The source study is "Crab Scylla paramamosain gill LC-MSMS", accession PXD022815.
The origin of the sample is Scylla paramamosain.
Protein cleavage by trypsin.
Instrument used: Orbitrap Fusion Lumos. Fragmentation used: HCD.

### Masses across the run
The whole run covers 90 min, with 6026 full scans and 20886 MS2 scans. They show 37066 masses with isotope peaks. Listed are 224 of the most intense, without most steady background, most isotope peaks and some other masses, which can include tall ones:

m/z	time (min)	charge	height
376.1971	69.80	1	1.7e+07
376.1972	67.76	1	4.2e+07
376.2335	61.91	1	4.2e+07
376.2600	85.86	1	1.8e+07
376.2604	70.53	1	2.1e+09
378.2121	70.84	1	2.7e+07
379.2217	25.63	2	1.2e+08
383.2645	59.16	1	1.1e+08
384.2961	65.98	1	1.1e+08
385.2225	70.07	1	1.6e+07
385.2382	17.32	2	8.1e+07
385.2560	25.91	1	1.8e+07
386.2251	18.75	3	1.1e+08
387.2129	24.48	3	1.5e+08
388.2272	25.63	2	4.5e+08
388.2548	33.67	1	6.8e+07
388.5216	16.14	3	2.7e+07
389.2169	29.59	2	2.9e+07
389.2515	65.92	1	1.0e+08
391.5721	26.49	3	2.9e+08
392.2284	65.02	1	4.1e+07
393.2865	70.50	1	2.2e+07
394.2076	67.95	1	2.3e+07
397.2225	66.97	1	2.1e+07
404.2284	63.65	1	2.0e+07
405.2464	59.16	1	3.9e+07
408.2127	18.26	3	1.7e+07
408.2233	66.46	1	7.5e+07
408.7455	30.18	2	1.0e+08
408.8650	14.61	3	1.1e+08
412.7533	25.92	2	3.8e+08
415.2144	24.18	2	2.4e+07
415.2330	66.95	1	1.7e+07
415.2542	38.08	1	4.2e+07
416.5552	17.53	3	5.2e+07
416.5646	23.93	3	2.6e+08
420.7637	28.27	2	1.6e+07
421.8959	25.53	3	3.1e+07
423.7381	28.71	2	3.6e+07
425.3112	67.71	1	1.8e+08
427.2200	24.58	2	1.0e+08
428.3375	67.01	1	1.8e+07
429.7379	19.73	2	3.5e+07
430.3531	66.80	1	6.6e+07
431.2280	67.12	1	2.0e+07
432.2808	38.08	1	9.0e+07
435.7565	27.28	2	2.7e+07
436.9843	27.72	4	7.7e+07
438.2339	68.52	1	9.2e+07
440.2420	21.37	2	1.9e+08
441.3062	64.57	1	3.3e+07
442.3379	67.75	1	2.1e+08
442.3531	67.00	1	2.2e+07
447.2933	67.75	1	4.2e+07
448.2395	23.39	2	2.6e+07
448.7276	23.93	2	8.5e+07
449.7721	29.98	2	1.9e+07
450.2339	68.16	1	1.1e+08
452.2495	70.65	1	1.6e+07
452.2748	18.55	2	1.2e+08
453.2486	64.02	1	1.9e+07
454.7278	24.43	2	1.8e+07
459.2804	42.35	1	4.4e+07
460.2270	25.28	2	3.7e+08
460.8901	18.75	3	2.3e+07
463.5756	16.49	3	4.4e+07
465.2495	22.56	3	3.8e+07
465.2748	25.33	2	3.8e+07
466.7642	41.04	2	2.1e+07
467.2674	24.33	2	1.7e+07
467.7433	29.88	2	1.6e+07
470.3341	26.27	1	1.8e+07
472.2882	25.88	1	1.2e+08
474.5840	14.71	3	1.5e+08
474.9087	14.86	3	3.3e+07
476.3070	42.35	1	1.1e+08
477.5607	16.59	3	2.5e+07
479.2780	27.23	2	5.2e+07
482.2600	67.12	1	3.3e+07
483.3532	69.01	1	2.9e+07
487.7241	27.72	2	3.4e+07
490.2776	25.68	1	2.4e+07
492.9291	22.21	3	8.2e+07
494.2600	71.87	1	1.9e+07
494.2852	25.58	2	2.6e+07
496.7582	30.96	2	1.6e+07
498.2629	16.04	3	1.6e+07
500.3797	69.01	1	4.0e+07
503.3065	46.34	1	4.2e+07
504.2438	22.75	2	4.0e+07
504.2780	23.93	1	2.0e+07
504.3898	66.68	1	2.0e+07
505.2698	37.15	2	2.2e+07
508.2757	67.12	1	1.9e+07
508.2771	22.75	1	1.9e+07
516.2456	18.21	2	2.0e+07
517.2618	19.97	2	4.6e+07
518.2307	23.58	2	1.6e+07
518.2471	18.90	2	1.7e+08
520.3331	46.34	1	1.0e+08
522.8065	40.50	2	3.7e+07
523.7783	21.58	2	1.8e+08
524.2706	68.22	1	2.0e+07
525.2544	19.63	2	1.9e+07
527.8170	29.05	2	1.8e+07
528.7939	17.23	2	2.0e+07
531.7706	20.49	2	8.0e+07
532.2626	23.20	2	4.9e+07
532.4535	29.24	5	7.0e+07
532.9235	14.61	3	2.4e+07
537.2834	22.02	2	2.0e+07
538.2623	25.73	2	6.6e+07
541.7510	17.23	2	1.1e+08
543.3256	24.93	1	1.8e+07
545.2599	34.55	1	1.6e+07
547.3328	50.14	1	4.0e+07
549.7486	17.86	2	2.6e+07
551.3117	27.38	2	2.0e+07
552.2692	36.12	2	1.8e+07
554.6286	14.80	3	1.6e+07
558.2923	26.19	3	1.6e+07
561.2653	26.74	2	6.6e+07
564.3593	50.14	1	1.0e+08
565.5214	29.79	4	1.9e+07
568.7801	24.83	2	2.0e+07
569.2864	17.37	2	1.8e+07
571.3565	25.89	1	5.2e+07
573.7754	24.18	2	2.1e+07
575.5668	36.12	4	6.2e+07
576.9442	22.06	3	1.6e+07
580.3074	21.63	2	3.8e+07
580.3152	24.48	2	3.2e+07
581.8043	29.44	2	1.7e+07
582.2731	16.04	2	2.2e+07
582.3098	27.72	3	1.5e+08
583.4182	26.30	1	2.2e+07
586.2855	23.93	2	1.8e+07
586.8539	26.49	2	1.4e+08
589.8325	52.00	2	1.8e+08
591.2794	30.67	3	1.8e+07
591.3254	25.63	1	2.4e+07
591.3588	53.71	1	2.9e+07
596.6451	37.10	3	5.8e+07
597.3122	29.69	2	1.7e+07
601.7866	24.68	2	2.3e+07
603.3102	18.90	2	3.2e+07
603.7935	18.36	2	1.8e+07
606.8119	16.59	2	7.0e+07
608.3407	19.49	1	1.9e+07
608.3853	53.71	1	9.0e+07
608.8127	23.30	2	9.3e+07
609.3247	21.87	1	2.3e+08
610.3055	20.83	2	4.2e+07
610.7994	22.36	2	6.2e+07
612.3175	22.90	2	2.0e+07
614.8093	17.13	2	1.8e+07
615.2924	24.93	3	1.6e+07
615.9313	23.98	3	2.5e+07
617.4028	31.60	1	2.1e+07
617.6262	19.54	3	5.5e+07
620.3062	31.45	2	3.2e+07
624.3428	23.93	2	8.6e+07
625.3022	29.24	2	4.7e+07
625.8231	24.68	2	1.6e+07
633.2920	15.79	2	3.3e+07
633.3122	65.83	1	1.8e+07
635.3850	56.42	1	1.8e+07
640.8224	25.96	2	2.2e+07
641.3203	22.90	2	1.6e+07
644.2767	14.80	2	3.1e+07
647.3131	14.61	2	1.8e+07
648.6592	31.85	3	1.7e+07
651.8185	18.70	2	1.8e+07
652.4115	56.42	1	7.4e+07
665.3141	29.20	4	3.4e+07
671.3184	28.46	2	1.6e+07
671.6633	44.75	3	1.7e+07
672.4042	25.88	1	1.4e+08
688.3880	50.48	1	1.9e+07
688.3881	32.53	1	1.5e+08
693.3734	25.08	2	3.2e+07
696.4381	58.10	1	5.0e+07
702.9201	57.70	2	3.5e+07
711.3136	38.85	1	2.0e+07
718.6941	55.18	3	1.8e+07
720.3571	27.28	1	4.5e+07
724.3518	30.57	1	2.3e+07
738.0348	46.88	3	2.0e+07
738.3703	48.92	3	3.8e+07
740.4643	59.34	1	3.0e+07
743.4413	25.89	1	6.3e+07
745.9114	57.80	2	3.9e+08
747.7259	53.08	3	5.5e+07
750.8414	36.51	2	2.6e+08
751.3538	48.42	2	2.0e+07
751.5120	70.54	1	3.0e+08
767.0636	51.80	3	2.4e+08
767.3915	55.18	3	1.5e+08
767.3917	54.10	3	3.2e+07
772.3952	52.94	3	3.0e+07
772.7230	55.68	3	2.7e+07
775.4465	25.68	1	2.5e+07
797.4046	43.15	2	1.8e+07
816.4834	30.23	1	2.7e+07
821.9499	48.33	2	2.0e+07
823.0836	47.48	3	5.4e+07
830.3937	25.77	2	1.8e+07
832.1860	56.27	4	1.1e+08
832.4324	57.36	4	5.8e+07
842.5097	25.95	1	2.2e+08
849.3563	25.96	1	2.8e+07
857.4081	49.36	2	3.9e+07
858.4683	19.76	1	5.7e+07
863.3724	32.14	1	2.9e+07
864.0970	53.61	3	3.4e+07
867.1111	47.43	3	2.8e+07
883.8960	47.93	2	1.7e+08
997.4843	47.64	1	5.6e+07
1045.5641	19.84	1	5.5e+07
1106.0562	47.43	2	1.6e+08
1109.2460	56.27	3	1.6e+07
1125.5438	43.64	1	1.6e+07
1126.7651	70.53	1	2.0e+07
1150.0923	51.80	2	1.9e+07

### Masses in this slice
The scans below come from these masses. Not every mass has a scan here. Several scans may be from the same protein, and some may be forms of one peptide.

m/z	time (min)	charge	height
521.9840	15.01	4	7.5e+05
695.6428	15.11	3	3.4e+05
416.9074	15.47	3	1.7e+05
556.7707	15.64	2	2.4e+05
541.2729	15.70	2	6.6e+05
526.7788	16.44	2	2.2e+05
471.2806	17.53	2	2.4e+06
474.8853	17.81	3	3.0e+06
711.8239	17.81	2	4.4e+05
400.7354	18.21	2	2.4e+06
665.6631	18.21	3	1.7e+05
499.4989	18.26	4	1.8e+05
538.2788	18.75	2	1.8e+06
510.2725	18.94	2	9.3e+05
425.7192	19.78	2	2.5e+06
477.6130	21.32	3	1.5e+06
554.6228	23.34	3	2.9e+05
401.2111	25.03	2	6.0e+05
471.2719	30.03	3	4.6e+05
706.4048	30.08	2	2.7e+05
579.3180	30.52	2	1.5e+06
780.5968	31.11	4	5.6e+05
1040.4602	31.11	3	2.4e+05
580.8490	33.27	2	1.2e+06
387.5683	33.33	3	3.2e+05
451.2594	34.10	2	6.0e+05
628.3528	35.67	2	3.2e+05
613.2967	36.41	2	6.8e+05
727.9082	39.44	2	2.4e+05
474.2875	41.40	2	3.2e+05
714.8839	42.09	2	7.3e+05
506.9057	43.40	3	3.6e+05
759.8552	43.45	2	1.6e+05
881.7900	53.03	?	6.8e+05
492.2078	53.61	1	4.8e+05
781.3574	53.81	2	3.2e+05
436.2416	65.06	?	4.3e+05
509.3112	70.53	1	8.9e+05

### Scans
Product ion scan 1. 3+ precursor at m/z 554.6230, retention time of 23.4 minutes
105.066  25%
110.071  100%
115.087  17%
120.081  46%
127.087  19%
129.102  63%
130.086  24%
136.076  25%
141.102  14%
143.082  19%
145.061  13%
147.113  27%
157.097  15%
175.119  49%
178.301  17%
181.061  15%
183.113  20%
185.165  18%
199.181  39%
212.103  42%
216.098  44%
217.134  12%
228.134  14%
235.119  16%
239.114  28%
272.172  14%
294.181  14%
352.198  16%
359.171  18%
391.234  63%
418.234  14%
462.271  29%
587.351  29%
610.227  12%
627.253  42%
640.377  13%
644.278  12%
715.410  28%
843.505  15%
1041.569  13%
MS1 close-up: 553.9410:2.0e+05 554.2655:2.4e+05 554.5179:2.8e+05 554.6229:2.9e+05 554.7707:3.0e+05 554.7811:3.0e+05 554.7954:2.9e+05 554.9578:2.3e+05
Ions assigned:
175.119  y1
587.351  y5
294.181  y5(2+)
715.410  y6
843.505  y7
216.098  b2
1041.569  y9-CH4SO
Interpretation: SQVIEM(ox)DKQGLIER, 0.90
From: Uncharacterized protein (O3P69_005600, A0AAW0U6F9)

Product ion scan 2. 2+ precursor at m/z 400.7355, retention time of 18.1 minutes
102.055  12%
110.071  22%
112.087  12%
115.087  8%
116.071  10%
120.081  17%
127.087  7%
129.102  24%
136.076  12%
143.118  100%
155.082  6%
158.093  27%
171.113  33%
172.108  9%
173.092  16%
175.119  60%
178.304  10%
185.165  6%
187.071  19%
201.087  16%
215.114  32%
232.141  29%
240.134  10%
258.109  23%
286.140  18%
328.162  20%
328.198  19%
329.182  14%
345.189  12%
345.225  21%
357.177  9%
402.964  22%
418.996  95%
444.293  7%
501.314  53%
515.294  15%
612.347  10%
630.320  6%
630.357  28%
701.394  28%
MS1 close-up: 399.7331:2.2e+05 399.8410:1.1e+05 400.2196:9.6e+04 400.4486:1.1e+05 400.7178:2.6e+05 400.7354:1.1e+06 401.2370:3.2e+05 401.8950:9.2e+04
Ions assigned:
175.119  y1
232.141  y2
345.225  y3
444.293  y4
501.314  y5
630.357  y6
701.394  y7
171.113  b2
357.177  b4
158.093  y1-NH3
215.114  y2-NH3
328.198  y3-NH3
612.347  y6-H2O
143.118  a2
329.182  a4
173.092  internal AE-CO
187.071  internal EG
201.087  internal AE
258.109  internal AEG
286.140  internal EGV
102.055  immonium E
112.087  immonium R-NH3
Interpretation: VAEGVIGR, 0.99
From: Galectin (O3P69_005437, A0AAW0UC20)

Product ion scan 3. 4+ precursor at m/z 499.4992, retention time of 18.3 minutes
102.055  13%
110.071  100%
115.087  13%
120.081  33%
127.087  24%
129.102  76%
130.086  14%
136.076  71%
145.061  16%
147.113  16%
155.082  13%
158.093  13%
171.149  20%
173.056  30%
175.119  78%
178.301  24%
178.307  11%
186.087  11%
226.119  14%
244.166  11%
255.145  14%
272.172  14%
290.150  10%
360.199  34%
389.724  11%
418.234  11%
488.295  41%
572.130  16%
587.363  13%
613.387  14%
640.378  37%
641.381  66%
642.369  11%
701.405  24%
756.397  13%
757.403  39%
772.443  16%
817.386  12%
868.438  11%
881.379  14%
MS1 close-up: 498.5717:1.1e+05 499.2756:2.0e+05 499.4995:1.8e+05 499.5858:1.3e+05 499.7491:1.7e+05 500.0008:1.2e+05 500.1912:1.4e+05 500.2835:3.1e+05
Ions assigned:
175.119  y1
360.199  y3
488.295  y4
587.363  y5
701.405  y6
772.443  y7
173.056  b2
158.093  y1-NH3
145.061  a2
136.076  immonium Y
Interpretation: DGATM(ox)TRPYDVANVKGQR, 0.90
From: Proteasome subunit beta (O3P69_013963, A0AAW0STV1)

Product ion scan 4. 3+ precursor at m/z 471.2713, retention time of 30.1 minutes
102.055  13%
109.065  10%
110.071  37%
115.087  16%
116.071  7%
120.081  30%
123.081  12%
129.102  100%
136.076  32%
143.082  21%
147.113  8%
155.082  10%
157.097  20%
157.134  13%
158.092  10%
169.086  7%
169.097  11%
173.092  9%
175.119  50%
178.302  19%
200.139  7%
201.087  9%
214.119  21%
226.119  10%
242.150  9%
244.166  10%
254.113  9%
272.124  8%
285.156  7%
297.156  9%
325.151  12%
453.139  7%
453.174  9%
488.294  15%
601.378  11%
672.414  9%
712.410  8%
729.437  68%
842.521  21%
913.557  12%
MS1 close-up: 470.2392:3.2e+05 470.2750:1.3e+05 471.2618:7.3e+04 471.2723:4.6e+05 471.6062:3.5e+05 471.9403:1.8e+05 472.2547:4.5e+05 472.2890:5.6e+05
Ions assigned:
175.119  y1
488.294  y4
601.378  y5
672.414  y6
729.437  y7
842.521  y8
913.557  y9
157.097  b2
158.092  y1-NH3
712.410  y7-NH3
129.102  a2
115.087  internal AA-CO
143.082  internal AA
173.092  internal EA-CO
200.139  internal AK
201.087  internal EA
214.119  internal AAA
242.150  internal AIG
254.113  internal EAA-H2O
272.124  internal EAA
285.156  internal AAAA
102.055  immonium E
Interpretation: GVEAAAAIGAINAKR, 0.99
From: limulus clotting factor C (O3P69_007128, A0AAW0V3Y5)

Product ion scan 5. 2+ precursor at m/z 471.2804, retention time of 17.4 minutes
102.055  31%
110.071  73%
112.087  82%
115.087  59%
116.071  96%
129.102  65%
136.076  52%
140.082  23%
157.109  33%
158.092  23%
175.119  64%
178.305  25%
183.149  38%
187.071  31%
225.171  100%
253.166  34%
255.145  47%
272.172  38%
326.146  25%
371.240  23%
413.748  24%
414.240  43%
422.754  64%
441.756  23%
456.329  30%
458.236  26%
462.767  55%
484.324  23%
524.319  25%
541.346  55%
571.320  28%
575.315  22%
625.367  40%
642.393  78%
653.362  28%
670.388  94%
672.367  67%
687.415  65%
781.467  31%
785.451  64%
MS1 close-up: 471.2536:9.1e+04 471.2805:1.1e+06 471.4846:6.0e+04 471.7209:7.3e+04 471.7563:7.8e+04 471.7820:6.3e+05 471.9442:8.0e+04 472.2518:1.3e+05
Ions assigned:
116.071  y1
272.172  y2
458.236  y4
571.320  y5
672.367  y6
785.451  y7
371.240  b3
484.324  b4
541.346  b5
670.388  b6
413.748  b7(2+)
255.145  y2-NH3
253.166  b2-NH3
524.319  b5-NH3
653.362  b6-NH3
456.329  a4
642.393  a6
462.767  prec-NH3(2+)
102.055  immonium E
112.087  immonium R-NH3
Interpretation: RLTLGERP, 0.99
From: Phosphonoacetaldehyde hydrolase (O3P69_016622, A0AAW0SXM9)

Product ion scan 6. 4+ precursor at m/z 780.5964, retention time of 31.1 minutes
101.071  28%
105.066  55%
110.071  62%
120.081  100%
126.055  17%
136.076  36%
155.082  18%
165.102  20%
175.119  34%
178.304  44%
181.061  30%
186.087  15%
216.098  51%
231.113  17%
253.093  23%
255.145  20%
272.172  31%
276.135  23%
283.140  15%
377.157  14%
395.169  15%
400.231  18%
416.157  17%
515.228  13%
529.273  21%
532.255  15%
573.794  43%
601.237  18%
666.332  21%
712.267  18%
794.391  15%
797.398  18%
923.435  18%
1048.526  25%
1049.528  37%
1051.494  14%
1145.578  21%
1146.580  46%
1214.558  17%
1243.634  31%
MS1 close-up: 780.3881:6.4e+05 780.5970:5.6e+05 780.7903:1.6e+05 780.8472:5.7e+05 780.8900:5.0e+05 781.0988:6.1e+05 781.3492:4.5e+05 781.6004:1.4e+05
Ions assigned:
175.119  y1
272.172  y2
400.231  y3
529.273  y4
666.332  y5
794.391  y6
923.435  y7
1051.494  y8
1214.558  y9
216.098  b2
255.145  y2-NH3
155.082  internal PG
186.087  internal QG
253.093  internal HD
276.135  internal QF
283.140  internal PGQ
377.157  internal EQH-H2O
395.169  internal EQH
416.157  internal YHD
101.071  immonium Q
110.071  immonium H
120.081  immonium F
136.076  immonium Y
Interpretation: SQFQGQYHDPGQEFQQYQEQHEQPR, 0.90
From: DnaJ homolog subfamily B member 9 (O3P69_005566, A0AAW0U752)

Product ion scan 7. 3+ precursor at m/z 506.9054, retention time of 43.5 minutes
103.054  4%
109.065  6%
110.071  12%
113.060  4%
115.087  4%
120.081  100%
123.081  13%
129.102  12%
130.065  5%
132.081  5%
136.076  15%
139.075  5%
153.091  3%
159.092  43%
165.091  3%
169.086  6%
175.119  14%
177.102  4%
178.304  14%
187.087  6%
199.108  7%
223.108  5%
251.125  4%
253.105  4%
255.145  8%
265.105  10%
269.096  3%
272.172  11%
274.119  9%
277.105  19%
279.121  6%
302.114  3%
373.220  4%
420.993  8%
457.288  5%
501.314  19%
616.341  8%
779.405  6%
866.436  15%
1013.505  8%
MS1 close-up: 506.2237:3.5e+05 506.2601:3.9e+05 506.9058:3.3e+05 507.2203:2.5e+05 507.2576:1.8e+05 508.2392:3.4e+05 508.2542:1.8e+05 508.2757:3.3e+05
Ions assigned:
175.119  y1
272.172  y2
373.220  y3
501.314  y4
616.341  y5
779.405  y6
866.436  y7
1013.505  y8
255.145  y2-NH3
187.087  b2-H2O
302.114  b3-H2O
177.102  a2
199.108  internal TP
120.081  immonium F
136.076  immonium Y
159.092  immonium W
Interpretation: FGDWFSYDKTPR, 0.99
From: Phospholipase B-like (O3P69_020097, A0AAW0TJR1)

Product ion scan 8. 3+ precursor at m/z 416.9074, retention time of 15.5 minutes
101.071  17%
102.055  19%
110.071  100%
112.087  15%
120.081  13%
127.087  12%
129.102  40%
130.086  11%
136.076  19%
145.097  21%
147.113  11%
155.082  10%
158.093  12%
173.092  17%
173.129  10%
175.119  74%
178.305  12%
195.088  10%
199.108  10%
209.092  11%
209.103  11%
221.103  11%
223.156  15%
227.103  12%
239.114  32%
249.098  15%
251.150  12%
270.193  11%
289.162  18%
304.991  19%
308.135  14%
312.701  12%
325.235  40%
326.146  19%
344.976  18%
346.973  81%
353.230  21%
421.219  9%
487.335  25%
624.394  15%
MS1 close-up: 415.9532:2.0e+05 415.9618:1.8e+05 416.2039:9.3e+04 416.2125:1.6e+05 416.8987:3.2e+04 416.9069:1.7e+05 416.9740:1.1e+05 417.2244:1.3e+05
Ions assigned:
147.113  y1
239.114  b2
326.146  b3
129.102  y1-H2O
130.086  y1-NH3
221.103  b2-H2O
308.135  b3-H2O
421.219  b4-H2O
101.071  immonium Q
110.071  immonium H
Interpretation: THSLLTAQHIK, 0.65
From: Prostaglandin reductase 1 (O3P69_013575, A0AAW0SNL2), if the peptide is right

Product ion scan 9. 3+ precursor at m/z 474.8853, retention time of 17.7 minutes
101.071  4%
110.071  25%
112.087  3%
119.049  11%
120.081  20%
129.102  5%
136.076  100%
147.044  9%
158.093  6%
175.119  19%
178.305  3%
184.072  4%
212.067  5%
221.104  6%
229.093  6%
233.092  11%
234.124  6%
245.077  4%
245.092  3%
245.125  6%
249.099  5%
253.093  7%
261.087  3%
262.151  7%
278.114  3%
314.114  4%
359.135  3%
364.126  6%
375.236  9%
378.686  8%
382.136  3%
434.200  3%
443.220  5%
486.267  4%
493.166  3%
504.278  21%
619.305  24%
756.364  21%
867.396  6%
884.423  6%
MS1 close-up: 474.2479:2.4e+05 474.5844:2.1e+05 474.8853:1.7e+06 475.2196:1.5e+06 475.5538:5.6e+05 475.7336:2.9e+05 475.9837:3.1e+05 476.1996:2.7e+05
Ions assigned:
175.119  y1
262.151  y2
375.236  y3
504.278  y4
619.305  y5
756.364  y6
378.686  y6(2+)
884.423  y7
278.114  b2
158.093  y1-NH3
245.125  y2-NH3
486.267  y4-H2O
867.396  y7-NH3
434.200  y7-NH3(2+)
261.087  b2-NH3
229.093  internal NN
245.077  internal DE
253.093  internal HD
364.126  internal HDE-H2O
382.136  internal HDE
101.071  immonium Q
110.071  immonium H
112.087  immonium R-NH3
120.081  immonium F
136.076  immonium Y
Interpretation: YNNFQHDELSR, 0.99
From: Phospholipase B-like (O3P69_020097, A0AAW0TJR1)

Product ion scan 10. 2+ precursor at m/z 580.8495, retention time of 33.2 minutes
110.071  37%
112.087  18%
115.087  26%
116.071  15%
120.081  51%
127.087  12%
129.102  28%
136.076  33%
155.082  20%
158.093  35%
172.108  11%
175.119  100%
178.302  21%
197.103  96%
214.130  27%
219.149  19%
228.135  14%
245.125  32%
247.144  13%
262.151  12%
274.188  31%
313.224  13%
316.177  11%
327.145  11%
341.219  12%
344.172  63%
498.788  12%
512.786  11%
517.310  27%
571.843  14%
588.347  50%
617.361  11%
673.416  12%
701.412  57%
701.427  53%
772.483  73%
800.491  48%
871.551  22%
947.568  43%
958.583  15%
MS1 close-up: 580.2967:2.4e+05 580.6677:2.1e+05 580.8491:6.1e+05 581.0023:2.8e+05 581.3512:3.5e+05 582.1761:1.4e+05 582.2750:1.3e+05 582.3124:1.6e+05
Ions assigned:
175.119  y1
262.151  y2
517.310  y5
588.347  y6
701.427  y7
947.568  y9
214.130  b2
701.412  b7
158.093  y1-NH3
245.125  y2-NH3
197.103  b2-NH3
344.172  b3-NH3
673.416  a7
571.843  prec-H2O(2+)
219.149  internal FV-CO
228.135  internal AGV
247.144  internal FV
341.219  internal VLAG
112.087  immonium R-NH3
120.081  immonium F
Interpretation: GRFVLAGVVSR, 0.99
From: limulus clotting factor C (O3P69_007128, A0AAW0V3Y5)

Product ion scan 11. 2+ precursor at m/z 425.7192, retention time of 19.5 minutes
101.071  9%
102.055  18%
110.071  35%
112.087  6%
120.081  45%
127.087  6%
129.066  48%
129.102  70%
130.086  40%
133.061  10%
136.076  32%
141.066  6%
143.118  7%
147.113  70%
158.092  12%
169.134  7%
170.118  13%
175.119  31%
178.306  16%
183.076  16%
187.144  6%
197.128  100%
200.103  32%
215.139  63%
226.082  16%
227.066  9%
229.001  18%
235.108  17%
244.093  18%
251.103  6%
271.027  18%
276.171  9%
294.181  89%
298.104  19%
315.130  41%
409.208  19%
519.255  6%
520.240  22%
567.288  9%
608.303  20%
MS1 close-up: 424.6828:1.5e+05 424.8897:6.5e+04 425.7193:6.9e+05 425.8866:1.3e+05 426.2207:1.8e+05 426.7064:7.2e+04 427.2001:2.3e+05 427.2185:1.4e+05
Ions assigned:
147.113  y1
294.181  y2
409.208  y3
608.303  y5
129.102  y1-H2O
130.086  y1-NH3
276.171  y2-H2O
519.255  y4-H2O
520.240  y4-NH3
102.055  a1
215.139  a2
315.130  internal AQD
101.071  immonium Q
120.081  immonium F
Interpretation: EIAQDFK, 0.80
From: Histone H3 (O3P69_018652, A0AAW0SDA9), if the peptide is right

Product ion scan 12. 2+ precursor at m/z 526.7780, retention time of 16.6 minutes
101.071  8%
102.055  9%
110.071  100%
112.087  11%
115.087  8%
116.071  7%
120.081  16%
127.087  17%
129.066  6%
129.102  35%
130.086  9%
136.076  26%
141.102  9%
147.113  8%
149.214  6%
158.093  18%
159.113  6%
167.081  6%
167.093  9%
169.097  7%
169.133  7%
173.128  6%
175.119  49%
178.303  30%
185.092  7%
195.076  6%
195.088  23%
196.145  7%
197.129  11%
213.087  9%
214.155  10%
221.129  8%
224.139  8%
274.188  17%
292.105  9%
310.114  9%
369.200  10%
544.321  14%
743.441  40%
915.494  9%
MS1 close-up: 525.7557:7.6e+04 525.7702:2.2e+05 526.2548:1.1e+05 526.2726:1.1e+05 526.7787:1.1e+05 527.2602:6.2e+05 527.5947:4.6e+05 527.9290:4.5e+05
Ions assigned:
175.119  y1
743.441  y7
915.494  y9
195.088  b2
310.114  b3
158.093  y1-NH3
292.105  b3-H2O
167.093  a2
169.133  internal PV-CO
185.092  internal DP-CO
197.129  internal PV
213.087  internal DP
110.071  immonium H
112.087  immonium R-NH3
Interpretation: HGDPVTLTGR, 0.90
From: Sulfatase N-terminal domain-containing protein (O3P69_015225, A0AAW0T370)

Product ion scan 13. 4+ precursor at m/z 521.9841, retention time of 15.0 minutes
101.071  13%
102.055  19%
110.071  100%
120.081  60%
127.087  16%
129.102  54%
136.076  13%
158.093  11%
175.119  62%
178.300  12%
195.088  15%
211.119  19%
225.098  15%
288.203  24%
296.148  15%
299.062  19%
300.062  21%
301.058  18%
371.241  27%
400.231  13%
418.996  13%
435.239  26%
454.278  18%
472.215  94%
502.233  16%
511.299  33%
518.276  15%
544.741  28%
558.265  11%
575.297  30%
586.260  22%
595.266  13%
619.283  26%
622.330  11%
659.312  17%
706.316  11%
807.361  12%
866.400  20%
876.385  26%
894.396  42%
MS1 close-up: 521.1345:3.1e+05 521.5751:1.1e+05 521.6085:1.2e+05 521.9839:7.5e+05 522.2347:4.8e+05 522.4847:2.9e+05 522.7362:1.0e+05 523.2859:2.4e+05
Ions assigned:
175.119  y1
288.203  y2
435.239  y3
472.215  b4
619.283  b5
706.316  b6
807.361  b7
894.396  b8
544.741  b10(2+)
595.266  b11(2+)
158.093  y1-NH3
371.241  y3-CH4SO
518.276  y4-CH4SO
575.297  y5-CH4SO
211.119  b2-NH3
876.385  b8-H2O
586.260  b11-H2O(2+)
866.400  a8
195.088  internal HG
225.098  internal SH
101.071  immonium Q
102.055  immonium E
110.071  immonium H
120.081  immonium F
Interpretation: AREDFSTSHGTQEGM(ox)M(ox)IR, 0.99
From: AAA+ ATPase domain-containing protein (O3P69_001447, A0AAW0V2K9)

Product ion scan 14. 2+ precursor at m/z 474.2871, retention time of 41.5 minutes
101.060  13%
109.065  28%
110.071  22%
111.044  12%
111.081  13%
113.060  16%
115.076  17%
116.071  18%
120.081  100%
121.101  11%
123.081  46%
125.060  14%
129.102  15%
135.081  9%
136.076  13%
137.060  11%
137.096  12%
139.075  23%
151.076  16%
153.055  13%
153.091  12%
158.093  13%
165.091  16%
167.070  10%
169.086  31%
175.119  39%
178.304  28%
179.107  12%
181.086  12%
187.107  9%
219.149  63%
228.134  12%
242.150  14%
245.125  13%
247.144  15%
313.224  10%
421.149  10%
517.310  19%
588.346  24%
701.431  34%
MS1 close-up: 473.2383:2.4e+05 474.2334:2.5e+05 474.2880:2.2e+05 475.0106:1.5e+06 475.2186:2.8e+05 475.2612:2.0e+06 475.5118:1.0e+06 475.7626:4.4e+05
Relative to scan 10, this peptide measures about 213.12 Da lighter. Shared peaks include scan 10's y1, y5, y6 and y7.
Ions assigned:
175.119  y1
517.310  y5
588.346  y6
701.431  y7
247.144  b2
158.093  y1-NH3
245.125  y2-NH3
219.149  a2
228.134  internal AGV
242.150  internal LAG
120.081  immonium F
Interpretation: FVLAGVVSR, 0.98
From: limulus clotting factor C (O3P69_007128, A0AAW0V3Y5)

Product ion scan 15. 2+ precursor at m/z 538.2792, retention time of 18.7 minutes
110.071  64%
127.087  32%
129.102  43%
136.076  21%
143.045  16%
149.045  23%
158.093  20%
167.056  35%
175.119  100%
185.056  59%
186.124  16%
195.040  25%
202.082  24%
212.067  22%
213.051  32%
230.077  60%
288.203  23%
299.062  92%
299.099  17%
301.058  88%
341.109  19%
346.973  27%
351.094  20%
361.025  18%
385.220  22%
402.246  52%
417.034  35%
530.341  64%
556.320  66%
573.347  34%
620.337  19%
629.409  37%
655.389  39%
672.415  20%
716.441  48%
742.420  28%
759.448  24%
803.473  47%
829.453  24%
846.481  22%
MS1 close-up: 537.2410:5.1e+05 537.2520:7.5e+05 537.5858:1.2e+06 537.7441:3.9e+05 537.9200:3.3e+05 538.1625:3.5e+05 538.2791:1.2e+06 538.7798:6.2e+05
Ions assigned:
175.119  y1
288.203  y2
402.246  y3
573.347  y4
672.415  y5
759.448  y6
846.481  y7
230.077  b2
158.093  y1-NH3
385.220  y3-NH3
556.320  y4-NH3
655.389  y5-NH3
742.420  y6-NH3
829.453  y7-NH3
212.067  b2-H2O
213.051  b2-NH3
299.099  b3-H2O
202.082  a2
Interpretation: DNSSVK(carb)NLR, 0.90
From: Phospholipase B-like (O3P69_020097, A0AAW0TJR1)

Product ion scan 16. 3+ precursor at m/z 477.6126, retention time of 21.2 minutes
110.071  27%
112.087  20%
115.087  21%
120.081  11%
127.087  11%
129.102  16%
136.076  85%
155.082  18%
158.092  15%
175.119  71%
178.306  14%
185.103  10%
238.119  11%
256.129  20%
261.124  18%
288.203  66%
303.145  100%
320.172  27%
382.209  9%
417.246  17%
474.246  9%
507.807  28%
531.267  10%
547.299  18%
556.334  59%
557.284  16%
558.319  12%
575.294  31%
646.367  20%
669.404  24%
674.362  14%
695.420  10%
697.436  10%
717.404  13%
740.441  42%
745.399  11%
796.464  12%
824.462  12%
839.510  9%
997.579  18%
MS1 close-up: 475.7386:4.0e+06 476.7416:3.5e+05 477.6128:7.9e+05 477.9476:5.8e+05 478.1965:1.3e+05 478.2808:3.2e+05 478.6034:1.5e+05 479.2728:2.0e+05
Ions assigned:
175.119  y1
288.203  y2
417.246  y3
507.807  y9(2+)
556.334  y10(2+)
320.172  b2
474.246  b4
575.294  b5
674.362  b6
745.399  b7
158.092  y1-NH3
669.404  y5-NH3
740.441  y6-NH3
839.510  y7-NH3
997.579  y9-NH3
303.145  b2-NH3
557.284  b5-H2O
547.299  a5
646.367  a6
717.404  a7
127.087  internal PG-CO
155.082  internal PG
238.119  internal PGT-H2O
256.129  internal PGT
112.087  immonium R-NH3
136.076  immonium Y
Interpretation: YRPGTVALREIR, 0.99
From: Histone H3 (O3P69_018652, A0AAW0SDA9)

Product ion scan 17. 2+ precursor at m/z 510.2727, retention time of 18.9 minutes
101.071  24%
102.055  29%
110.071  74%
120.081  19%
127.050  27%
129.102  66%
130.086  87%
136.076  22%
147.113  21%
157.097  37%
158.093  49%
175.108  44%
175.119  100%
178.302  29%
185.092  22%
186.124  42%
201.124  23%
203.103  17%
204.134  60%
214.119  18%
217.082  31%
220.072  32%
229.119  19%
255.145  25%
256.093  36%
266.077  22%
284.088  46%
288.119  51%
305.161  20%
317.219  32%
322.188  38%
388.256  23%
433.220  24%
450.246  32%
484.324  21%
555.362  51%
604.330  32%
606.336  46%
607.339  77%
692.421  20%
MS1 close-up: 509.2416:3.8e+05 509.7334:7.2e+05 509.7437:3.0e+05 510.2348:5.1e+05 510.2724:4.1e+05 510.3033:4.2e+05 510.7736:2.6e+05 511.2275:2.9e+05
Ions assigned:
147.113  y1
204.134  y2
317.219  y3
388.256  y4
604.330  y6
203.103  b2
129.102  y1-H2O
130.086  y1-NH3
186.124  y2-H2O
185.092  b2-H2O
175.108  a2
288.119  internal SEA
102.055  immonium E
Interpretation: TTNVSEALGK, 0.99
From: Prostaglandin reductase 1 (O3P69_013575, A0AAW0SNL2)

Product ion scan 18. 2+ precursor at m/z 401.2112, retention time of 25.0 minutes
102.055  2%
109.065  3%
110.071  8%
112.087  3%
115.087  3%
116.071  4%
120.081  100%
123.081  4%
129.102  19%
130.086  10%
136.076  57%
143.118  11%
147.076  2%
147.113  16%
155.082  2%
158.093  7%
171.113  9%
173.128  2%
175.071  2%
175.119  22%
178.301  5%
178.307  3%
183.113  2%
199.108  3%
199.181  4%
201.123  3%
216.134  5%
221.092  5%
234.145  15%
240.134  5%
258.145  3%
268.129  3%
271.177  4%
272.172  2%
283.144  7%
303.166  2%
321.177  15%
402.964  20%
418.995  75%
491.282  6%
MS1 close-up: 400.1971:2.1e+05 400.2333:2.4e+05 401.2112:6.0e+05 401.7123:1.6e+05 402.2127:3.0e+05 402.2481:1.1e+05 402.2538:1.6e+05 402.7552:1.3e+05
Ions assigned:
147.113  y1
234.145  y2
321.177  y3
491.282  y5
129.102  y1-H2O
130.086  y1-NH3
216.134  y2-H2O
303.166  y3-H2O
283.144  a2
143.118  internal GL-CO
147.076  internal SS-CO
171.113  internal GL
173.128  internal LS-CO
175.071  internal SS
183.113  internal LS-H2O
201.123  internal LS
221.092  internal YG
240.134  internal GLS-H2O
258.145  internal GLS
120.081  immonium F
136.076  immonium Y
Interpretation: FYGLSSK, 0.95
From: Calreticulin (CRT, V9I2Z1)

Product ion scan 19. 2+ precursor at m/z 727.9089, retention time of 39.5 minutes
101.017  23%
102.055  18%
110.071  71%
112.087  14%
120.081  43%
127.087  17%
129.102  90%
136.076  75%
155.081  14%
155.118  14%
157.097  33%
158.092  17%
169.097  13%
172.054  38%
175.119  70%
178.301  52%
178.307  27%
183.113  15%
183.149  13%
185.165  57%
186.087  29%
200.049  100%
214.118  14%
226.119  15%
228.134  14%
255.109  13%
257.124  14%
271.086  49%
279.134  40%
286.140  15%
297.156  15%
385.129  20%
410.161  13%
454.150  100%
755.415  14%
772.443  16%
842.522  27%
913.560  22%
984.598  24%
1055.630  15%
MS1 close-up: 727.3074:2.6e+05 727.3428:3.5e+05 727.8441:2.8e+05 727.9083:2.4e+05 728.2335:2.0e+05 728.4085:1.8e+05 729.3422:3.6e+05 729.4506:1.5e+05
Ions assigned: no ion series assigned
Interpretation: no reliable match

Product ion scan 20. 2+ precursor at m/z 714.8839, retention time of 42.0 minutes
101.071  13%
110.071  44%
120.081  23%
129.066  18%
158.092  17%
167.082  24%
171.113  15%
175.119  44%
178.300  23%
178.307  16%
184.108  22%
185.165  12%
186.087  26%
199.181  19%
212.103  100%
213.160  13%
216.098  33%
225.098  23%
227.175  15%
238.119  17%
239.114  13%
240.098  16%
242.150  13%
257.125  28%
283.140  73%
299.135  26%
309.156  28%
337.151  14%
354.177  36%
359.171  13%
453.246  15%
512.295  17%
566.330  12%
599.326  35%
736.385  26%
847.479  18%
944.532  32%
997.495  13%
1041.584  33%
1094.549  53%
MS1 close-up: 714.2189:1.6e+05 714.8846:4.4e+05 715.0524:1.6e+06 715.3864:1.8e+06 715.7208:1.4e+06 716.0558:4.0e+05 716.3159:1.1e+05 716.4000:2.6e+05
Ions assigned:
175.119  y1
847.479  y7
944.532  y8
1041.584  y9
216.098  b2
158.092  y1-NH3
299.135  b3-H2O
309.156  internal PPN
101.071  immonium Q
120.081  immonium F
Interpretation: TNTAPPNGFQILR, 0.90
From: CLIP domain-containing serine protease (PPAF-1, A0A139ZSY5)
Likely also present: IPNAAVLLEQPNFHSHTVR (3+, m/z 715.05): y4 512.295, b6 566.330, y5 599.326, y6 736.385, y8 997.495, y9 1094.549

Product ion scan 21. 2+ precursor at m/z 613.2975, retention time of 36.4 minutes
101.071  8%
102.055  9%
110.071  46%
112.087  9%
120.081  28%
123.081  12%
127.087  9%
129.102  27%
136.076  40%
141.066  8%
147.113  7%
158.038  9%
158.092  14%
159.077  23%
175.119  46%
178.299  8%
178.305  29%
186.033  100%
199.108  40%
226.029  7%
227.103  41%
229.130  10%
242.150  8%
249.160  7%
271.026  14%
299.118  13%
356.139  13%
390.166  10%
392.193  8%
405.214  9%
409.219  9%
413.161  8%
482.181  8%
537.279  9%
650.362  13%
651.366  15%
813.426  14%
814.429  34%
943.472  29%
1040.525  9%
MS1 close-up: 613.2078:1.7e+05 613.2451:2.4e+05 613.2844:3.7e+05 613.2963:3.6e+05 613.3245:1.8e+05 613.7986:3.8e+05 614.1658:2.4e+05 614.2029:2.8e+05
Ions assigned:
175.119  y1
409.219  y3
537.279  y4
650.362  y5
813.426  y6
158.092  y1-NH3
229.130  y2-NH3
392.193  y3-NH3
159.077  a2
390.166  internal PEY
405.214  internal YLQ
101.071  immonium Q
102.055  immonium E
112.087  immonium R-NH3
136.076  immonium Y
Interpretation: DAPEYLQYAR, 0.99
From: Uncharacterized protein (O3P69_014359, A0AAW0TDI3)

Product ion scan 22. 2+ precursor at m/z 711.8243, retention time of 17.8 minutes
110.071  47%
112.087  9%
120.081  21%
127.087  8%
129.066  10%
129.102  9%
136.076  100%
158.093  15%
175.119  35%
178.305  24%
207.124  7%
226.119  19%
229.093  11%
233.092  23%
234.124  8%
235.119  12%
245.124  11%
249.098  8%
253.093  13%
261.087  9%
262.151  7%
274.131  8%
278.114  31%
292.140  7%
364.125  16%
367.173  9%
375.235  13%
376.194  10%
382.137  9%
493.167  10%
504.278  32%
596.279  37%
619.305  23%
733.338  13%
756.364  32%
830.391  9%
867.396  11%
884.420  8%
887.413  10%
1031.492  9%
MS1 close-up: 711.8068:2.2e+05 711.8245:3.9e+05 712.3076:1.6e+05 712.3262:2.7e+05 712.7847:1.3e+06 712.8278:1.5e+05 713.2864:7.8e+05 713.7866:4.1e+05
Same neutral mass as scan 9, at another charge and at about the same time. Recurring here: that scan's b2, y1, y2, y3, y4, y5, y6 and y7.
Ions assigned:
175.119  y1
262.151  y2
375.235  y3
504.278  y4
619.305  y5
756.364  y6
884.420  y7
1031.492  y8
278.114  b2
158.093  y1-NH3
245.124  y2-NH3
867.396  y7-NH3
261.087  b2-NH3
229.093  internal NN
253.093  internal HD
364.125  internal HDE-H2O
382.137  internal HDE
110.071  immonium H
112.087  immonium R-NH3
120.081  immonium F
136.076  immonium Y
Interpretation: YNNFQHDELSR, 0.99
From: Phospholipase B-like (O3P69_020097, A0AAW0TJR1)

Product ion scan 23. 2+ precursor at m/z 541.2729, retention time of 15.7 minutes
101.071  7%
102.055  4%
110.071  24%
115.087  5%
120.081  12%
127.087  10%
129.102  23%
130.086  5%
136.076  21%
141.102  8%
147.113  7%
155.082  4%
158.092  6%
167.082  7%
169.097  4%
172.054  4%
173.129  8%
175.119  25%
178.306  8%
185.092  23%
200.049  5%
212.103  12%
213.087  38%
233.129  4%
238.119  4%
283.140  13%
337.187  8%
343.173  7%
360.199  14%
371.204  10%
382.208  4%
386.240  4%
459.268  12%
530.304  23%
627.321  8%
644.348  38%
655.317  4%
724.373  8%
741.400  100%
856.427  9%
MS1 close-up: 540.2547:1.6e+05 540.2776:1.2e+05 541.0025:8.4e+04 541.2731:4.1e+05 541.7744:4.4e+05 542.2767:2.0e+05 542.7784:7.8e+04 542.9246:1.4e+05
Ions assigned:
175.119  y1
360.199  y3
459.268  y4
530.304  y5
644.348  y6
741.400  y7
371.204  y7(2+)
856.427  y8
158.092  y1-NH3
343.173  y3-NH3
627.321  y6-NH3
724.373  y7-NH3
101.071  a2
141.102  internal AP-CO
169.097  internal AP
185.092  internal PD-CO
212.103  internal PN
213.087  internal PD
283.140  internal PNA
382.208  internal PNAV
Interpretation: GAPDPNAVNAR, 0.99
From: NAD-dependent protein deacylase (O3P69_007385, A0AAW0V362)

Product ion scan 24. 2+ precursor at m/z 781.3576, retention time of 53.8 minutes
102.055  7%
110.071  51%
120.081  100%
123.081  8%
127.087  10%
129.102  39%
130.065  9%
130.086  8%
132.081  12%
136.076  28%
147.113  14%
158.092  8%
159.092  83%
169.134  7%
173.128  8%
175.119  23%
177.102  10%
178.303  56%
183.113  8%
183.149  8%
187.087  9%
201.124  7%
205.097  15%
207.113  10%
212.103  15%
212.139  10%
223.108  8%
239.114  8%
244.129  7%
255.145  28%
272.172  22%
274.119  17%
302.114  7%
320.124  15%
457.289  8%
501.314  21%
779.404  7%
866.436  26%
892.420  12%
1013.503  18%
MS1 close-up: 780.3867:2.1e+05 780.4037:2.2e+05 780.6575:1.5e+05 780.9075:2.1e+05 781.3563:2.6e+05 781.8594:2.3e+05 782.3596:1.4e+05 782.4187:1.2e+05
Ions assigned: no ion series assigned
Interpretation: none found

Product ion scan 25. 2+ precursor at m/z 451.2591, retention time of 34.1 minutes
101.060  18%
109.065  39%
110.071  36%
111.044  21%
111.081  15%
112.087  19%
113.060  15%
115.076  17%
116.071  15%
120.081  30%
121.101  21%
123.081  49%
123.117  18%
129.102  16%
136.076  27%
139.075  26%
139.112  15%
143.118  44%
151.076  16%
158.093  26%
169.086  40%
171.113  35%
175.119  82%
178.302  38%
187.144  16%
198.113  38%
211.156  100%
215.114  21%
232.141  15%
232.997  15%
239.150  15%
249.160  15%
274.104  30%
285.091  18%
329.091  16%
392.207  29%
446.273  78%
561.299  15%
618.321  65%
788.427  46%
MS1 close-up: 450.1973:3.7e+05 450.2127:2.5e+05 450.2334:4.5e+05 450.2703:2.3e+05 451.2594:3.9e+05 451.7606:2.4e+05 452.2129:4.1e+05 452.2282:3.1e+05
Ions assigned:
175.119  y1
232.141  y2
446.273  y4
561.299  y5
618.321  y6
788.427  y8
171.113  b2
158.093  y1-NH3
215.114  y2-NH3
143.118  a2
274.104  internal GDT
112.087  immonium R-NH3
Interpretation: LGLGDTLGR, 0.99
From: Uncharacterized protein (O3P69_017381, A0AAW0SFV1)

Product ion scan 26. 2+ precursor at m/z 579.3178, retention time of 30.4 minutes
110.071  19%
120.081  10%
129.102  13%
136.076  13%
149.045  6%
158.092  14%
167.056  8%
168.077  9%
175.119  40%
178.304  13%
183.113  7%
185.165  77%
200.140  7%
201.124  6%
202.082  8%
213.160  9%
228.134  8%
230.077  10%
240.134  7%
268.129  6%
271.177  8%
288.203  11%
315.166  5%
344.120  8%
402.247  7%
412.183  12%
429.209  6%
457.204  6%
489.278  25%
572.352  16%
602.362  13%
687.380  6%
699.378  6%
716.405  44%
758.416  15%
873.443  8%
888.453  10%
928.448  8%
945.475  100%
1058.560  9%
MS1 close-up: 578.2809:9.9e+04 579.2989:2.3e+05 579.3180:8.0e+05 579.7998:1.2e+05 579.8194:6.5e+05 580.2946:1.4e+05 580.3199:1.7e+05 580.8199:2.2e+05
Ions assigned:
175.119  y1
288.203  y2
402.247  y3
489.278  y4
602.362  y5
716.405  y6
888.453  y8
945.475  y9
1058.560  y10
213.160  b2
158.092  y1-NH3
271.177  y2-NH3
699.378  y6-NH3
928.448  y9-NH3
185.165  a2
183.113  internal LS-H2O
200.140  internal NL-CO
201.124  internal LS
202.082  internal SN
228.134  internal NL
230.077  internal DN
315.166  internal NLS
344.120  internal GGDN
429.209  internal NLSN
Interpretation: VIGGDNLSNLR, 0.99
From: Hypoxanthine phosphoribosyltransferase (O3P69_014240, A0AAW0TB21)

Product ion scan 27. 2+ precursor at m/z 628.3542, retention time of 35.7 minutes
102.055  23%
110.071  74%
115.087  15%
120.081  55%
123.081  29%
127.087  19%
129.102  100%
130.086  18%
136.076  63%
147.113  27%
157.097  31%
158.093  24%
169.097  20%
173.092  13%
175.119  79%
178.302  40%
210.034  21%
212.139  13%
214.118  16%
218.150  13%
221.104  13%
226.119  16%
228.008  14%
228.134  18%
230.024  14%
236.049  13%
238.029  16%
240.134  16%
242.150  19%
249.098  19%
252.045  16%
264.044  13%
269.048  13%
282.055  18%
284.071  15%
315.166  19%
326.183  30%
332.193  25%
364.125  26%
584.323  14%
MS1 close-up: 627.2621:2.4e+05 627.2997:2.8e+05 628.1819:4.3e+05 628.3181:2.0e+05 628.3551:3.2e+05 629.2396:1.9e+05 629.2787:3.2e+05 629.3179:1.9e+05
Ions assigned:
147.113  y1
218.150  y2
332.193  y3
157.097  b2
130.086  y1-NH3
315.166  y3-NH3
129.102  a2
214.118  internal AAA
242.150  internal AIG
102.055  immonium E
Interpretation: GVEAAAAIGAINAK, 0.90
From: limulus clotting factor C (O3P69_007128, A0AAW0V3Y5)

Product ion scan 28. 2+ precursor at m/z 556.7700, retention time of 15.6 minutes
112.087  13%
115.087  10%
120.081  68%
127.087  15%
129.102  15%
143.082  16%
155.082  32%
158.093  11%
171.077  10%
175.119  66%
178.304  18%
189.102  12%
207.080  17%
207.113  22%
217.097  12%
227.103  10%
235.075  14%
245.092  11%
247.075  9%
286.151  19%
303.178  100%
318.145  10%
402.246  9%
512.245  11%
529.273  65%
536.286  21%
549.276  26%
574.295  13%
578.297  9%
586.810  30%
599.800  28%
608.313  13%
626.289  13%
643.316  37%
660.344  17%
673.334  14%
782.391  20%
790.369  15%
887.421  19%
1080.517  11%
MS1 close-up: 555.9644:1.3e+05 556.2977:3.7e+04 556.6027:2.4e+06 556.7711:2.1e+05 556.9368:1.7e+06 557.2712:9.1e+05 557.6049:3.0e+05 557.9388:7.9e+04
Ions assigned:
175.119  y1
402.246  y3
574.295  y5
790.369  y7
887.421  y8
158.093  y1-NH3
112.087  immonium R-NH3
Interpretation: GAPPTDGDINR, 0.90
From: Phosphonoacetaldehyde hydrolase (O3P69_016622, A0AAW0SXM9)

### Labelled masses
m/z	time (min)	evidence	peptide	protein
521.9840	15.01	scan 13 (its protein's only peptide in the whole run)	AREDFSTSHGTQEGM(ox)M(ox)IR	AAA+ ATPase domain-containing protein (A0AAW0V2K9) (rests on one peptide)
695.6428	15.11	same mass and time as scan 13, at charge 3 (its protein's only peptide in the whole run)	AREDFSTSHGTQEGM(ox)M(ox)IR	AAA+ ATPase domain-containing protein (A0AAW0V2K9) (rests on one peptide)
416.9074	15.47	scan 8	THSLLTAQHIK (uncertain)	Prostaglandin reductase 1 (A0AAW0SNL2), if the peptide is right
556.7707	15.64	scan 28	GAPPTDGDINR	Phosphonoacetaldehyde hydrolase (A0AAW0SXM9)
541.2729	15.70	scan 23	GAPDPNAVNAR	NAD-dependent protein deacylase (A0AAW0V362)
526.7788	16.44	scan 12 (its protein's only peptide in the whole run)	HGDPVTLTGR	Sulfatase N-terminal domain-containing protein (A0AAW0T370) (rests on one peptide)
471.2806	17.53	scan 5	RLTLGERP	Phosphonoacetaldehyde hydrolase (A0AAW0SXM9)
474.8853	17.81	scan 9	YNNFQHDELSR	Phospholipase B-like (A0AAW0TJR1)
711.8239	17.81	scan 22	YNNFQHDELSR	Phospholipase B-like (A0AAW0TJR1)
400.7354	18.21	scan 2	VAEGVIGR	Galectin (A0AAW0UC20)
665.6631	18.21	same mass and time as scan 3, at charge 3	DGATM(ox)TRPYDVANVKGQR	Proteasome subunit beta (A0AAW0STV1)
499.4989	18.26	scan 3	DGATM(ox)TRPYDVANVKGQR	Proteasome subunit beta (A0AAW0STV1)
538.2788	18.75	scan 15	DNSSVK(carb)NLR	Phospholipase B-like (A0AAW0TJR1)
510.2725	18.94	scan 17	TTNVSEALGK	Prostaglandin reductase 1 (A0AAW0SNL2)
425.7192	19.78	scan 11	EIAQDFK (uncertain)	Histone H3 (A0AAW0SDA9), if the peptide is right
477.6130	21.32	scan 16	YRPGTVALREIR	Histone H3 (A0AAW0SDA9)
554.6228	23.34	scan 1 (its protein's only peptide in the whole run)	SQVIEM(ox)DKQGLIER	Uncharacterized protein (A0AAW0U6F9) (rests on one peptide)
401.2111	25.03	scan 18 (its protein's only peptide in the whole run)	FYGLSSK	CRT (rests on one peptide)
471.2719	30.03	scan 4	GVEAAAAIGAINAKR	limulus clotting factor C (A0AAW0V3Y5)
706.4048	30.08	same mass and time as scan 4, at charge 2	GVEAAAAIGAINAKR	limulus clotting factor C (A0AAW0V3Y5)
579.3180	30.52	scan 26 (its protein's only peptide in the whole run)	VIGGDNLSNLR	Hypoxanthine phosphoribosyltransferase (A0AAW0TB21) (rests on one peptide)
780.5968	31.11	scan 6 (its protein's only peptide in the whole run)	SQFQGQYHDPGQEFQQYQEQHEQPR	DnaJ homolog subfamily B member 9 (A0AAW0U752) (rests on one peptide)
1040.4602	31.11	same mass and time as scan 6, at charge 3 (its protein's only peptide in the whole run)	SQFQGQYHDPGQEFQQYQEQHEQPR	DnaJ homolog subfamily B member 9 (A0AAW0U752) (rests on one peptide)
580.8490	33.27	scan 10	GRFVLAGVVSR	limulus clotting factor C (A0AAW0V3Y5)
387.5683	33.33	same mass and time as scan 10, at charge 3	GRFVLAGVVSR	limulus clotting factor C (A0AAW0V3Y5)
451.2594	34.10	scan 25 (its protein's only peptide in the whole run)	LGLGDTLGR	Uncharacterized protein (A0AAW0SFV1) (rests on one peptide)
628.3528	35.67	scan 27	GVEAAAAIGAINAK	limulus clotting factor C (A0AAW0V3Y5)
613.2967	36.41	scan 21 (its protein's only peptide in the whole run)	DAPEYLQYAR	Uncharacterized protein (A0AAW0TDI3) (rests on one peptide)
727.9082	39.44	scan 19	no label	-
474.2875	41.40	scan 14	FVLAGVVSR	limulus clotting factor C (A0AAW0V3Y5)
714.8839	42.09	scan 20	TNTAPPNGFQILR	PPAF-1
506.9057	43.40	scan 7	FGDWFSYDKTPR	Phospholipase B-like (A0AAW0TJR1)
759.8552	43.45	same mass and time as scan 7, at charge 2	FGDWFSYDKTPR	Phospholipase B-like (A0AAW0TJR1)
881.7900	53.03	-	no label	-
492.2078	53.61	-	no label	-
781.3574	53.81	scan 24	no label	-
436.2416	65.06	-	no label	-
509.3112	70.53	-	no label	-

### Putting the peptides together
- Scans 4, 10, 14 and 27: 4 peptides of limulus clotting factor C (O3P69_007128, A0AAW0V3Y5). These scans cover residues 123-137 and 338-348 of its 381 residues.
- Scans 5 and 28: 2 peptides of Phosphonoacetaldehyde hydrolase (O3P69_016622, A0AAW0SXM9). These scans cover residues 97-107 and 284-291 of its 291 residues.
- Scans 7, 9, 15 and 22: 3 peptides of Phospholipase B-like (O3P69_020097, A0AAW0TJR1). These scans cover residues 412-423, 430-438 and 446-456 of its 555 residues.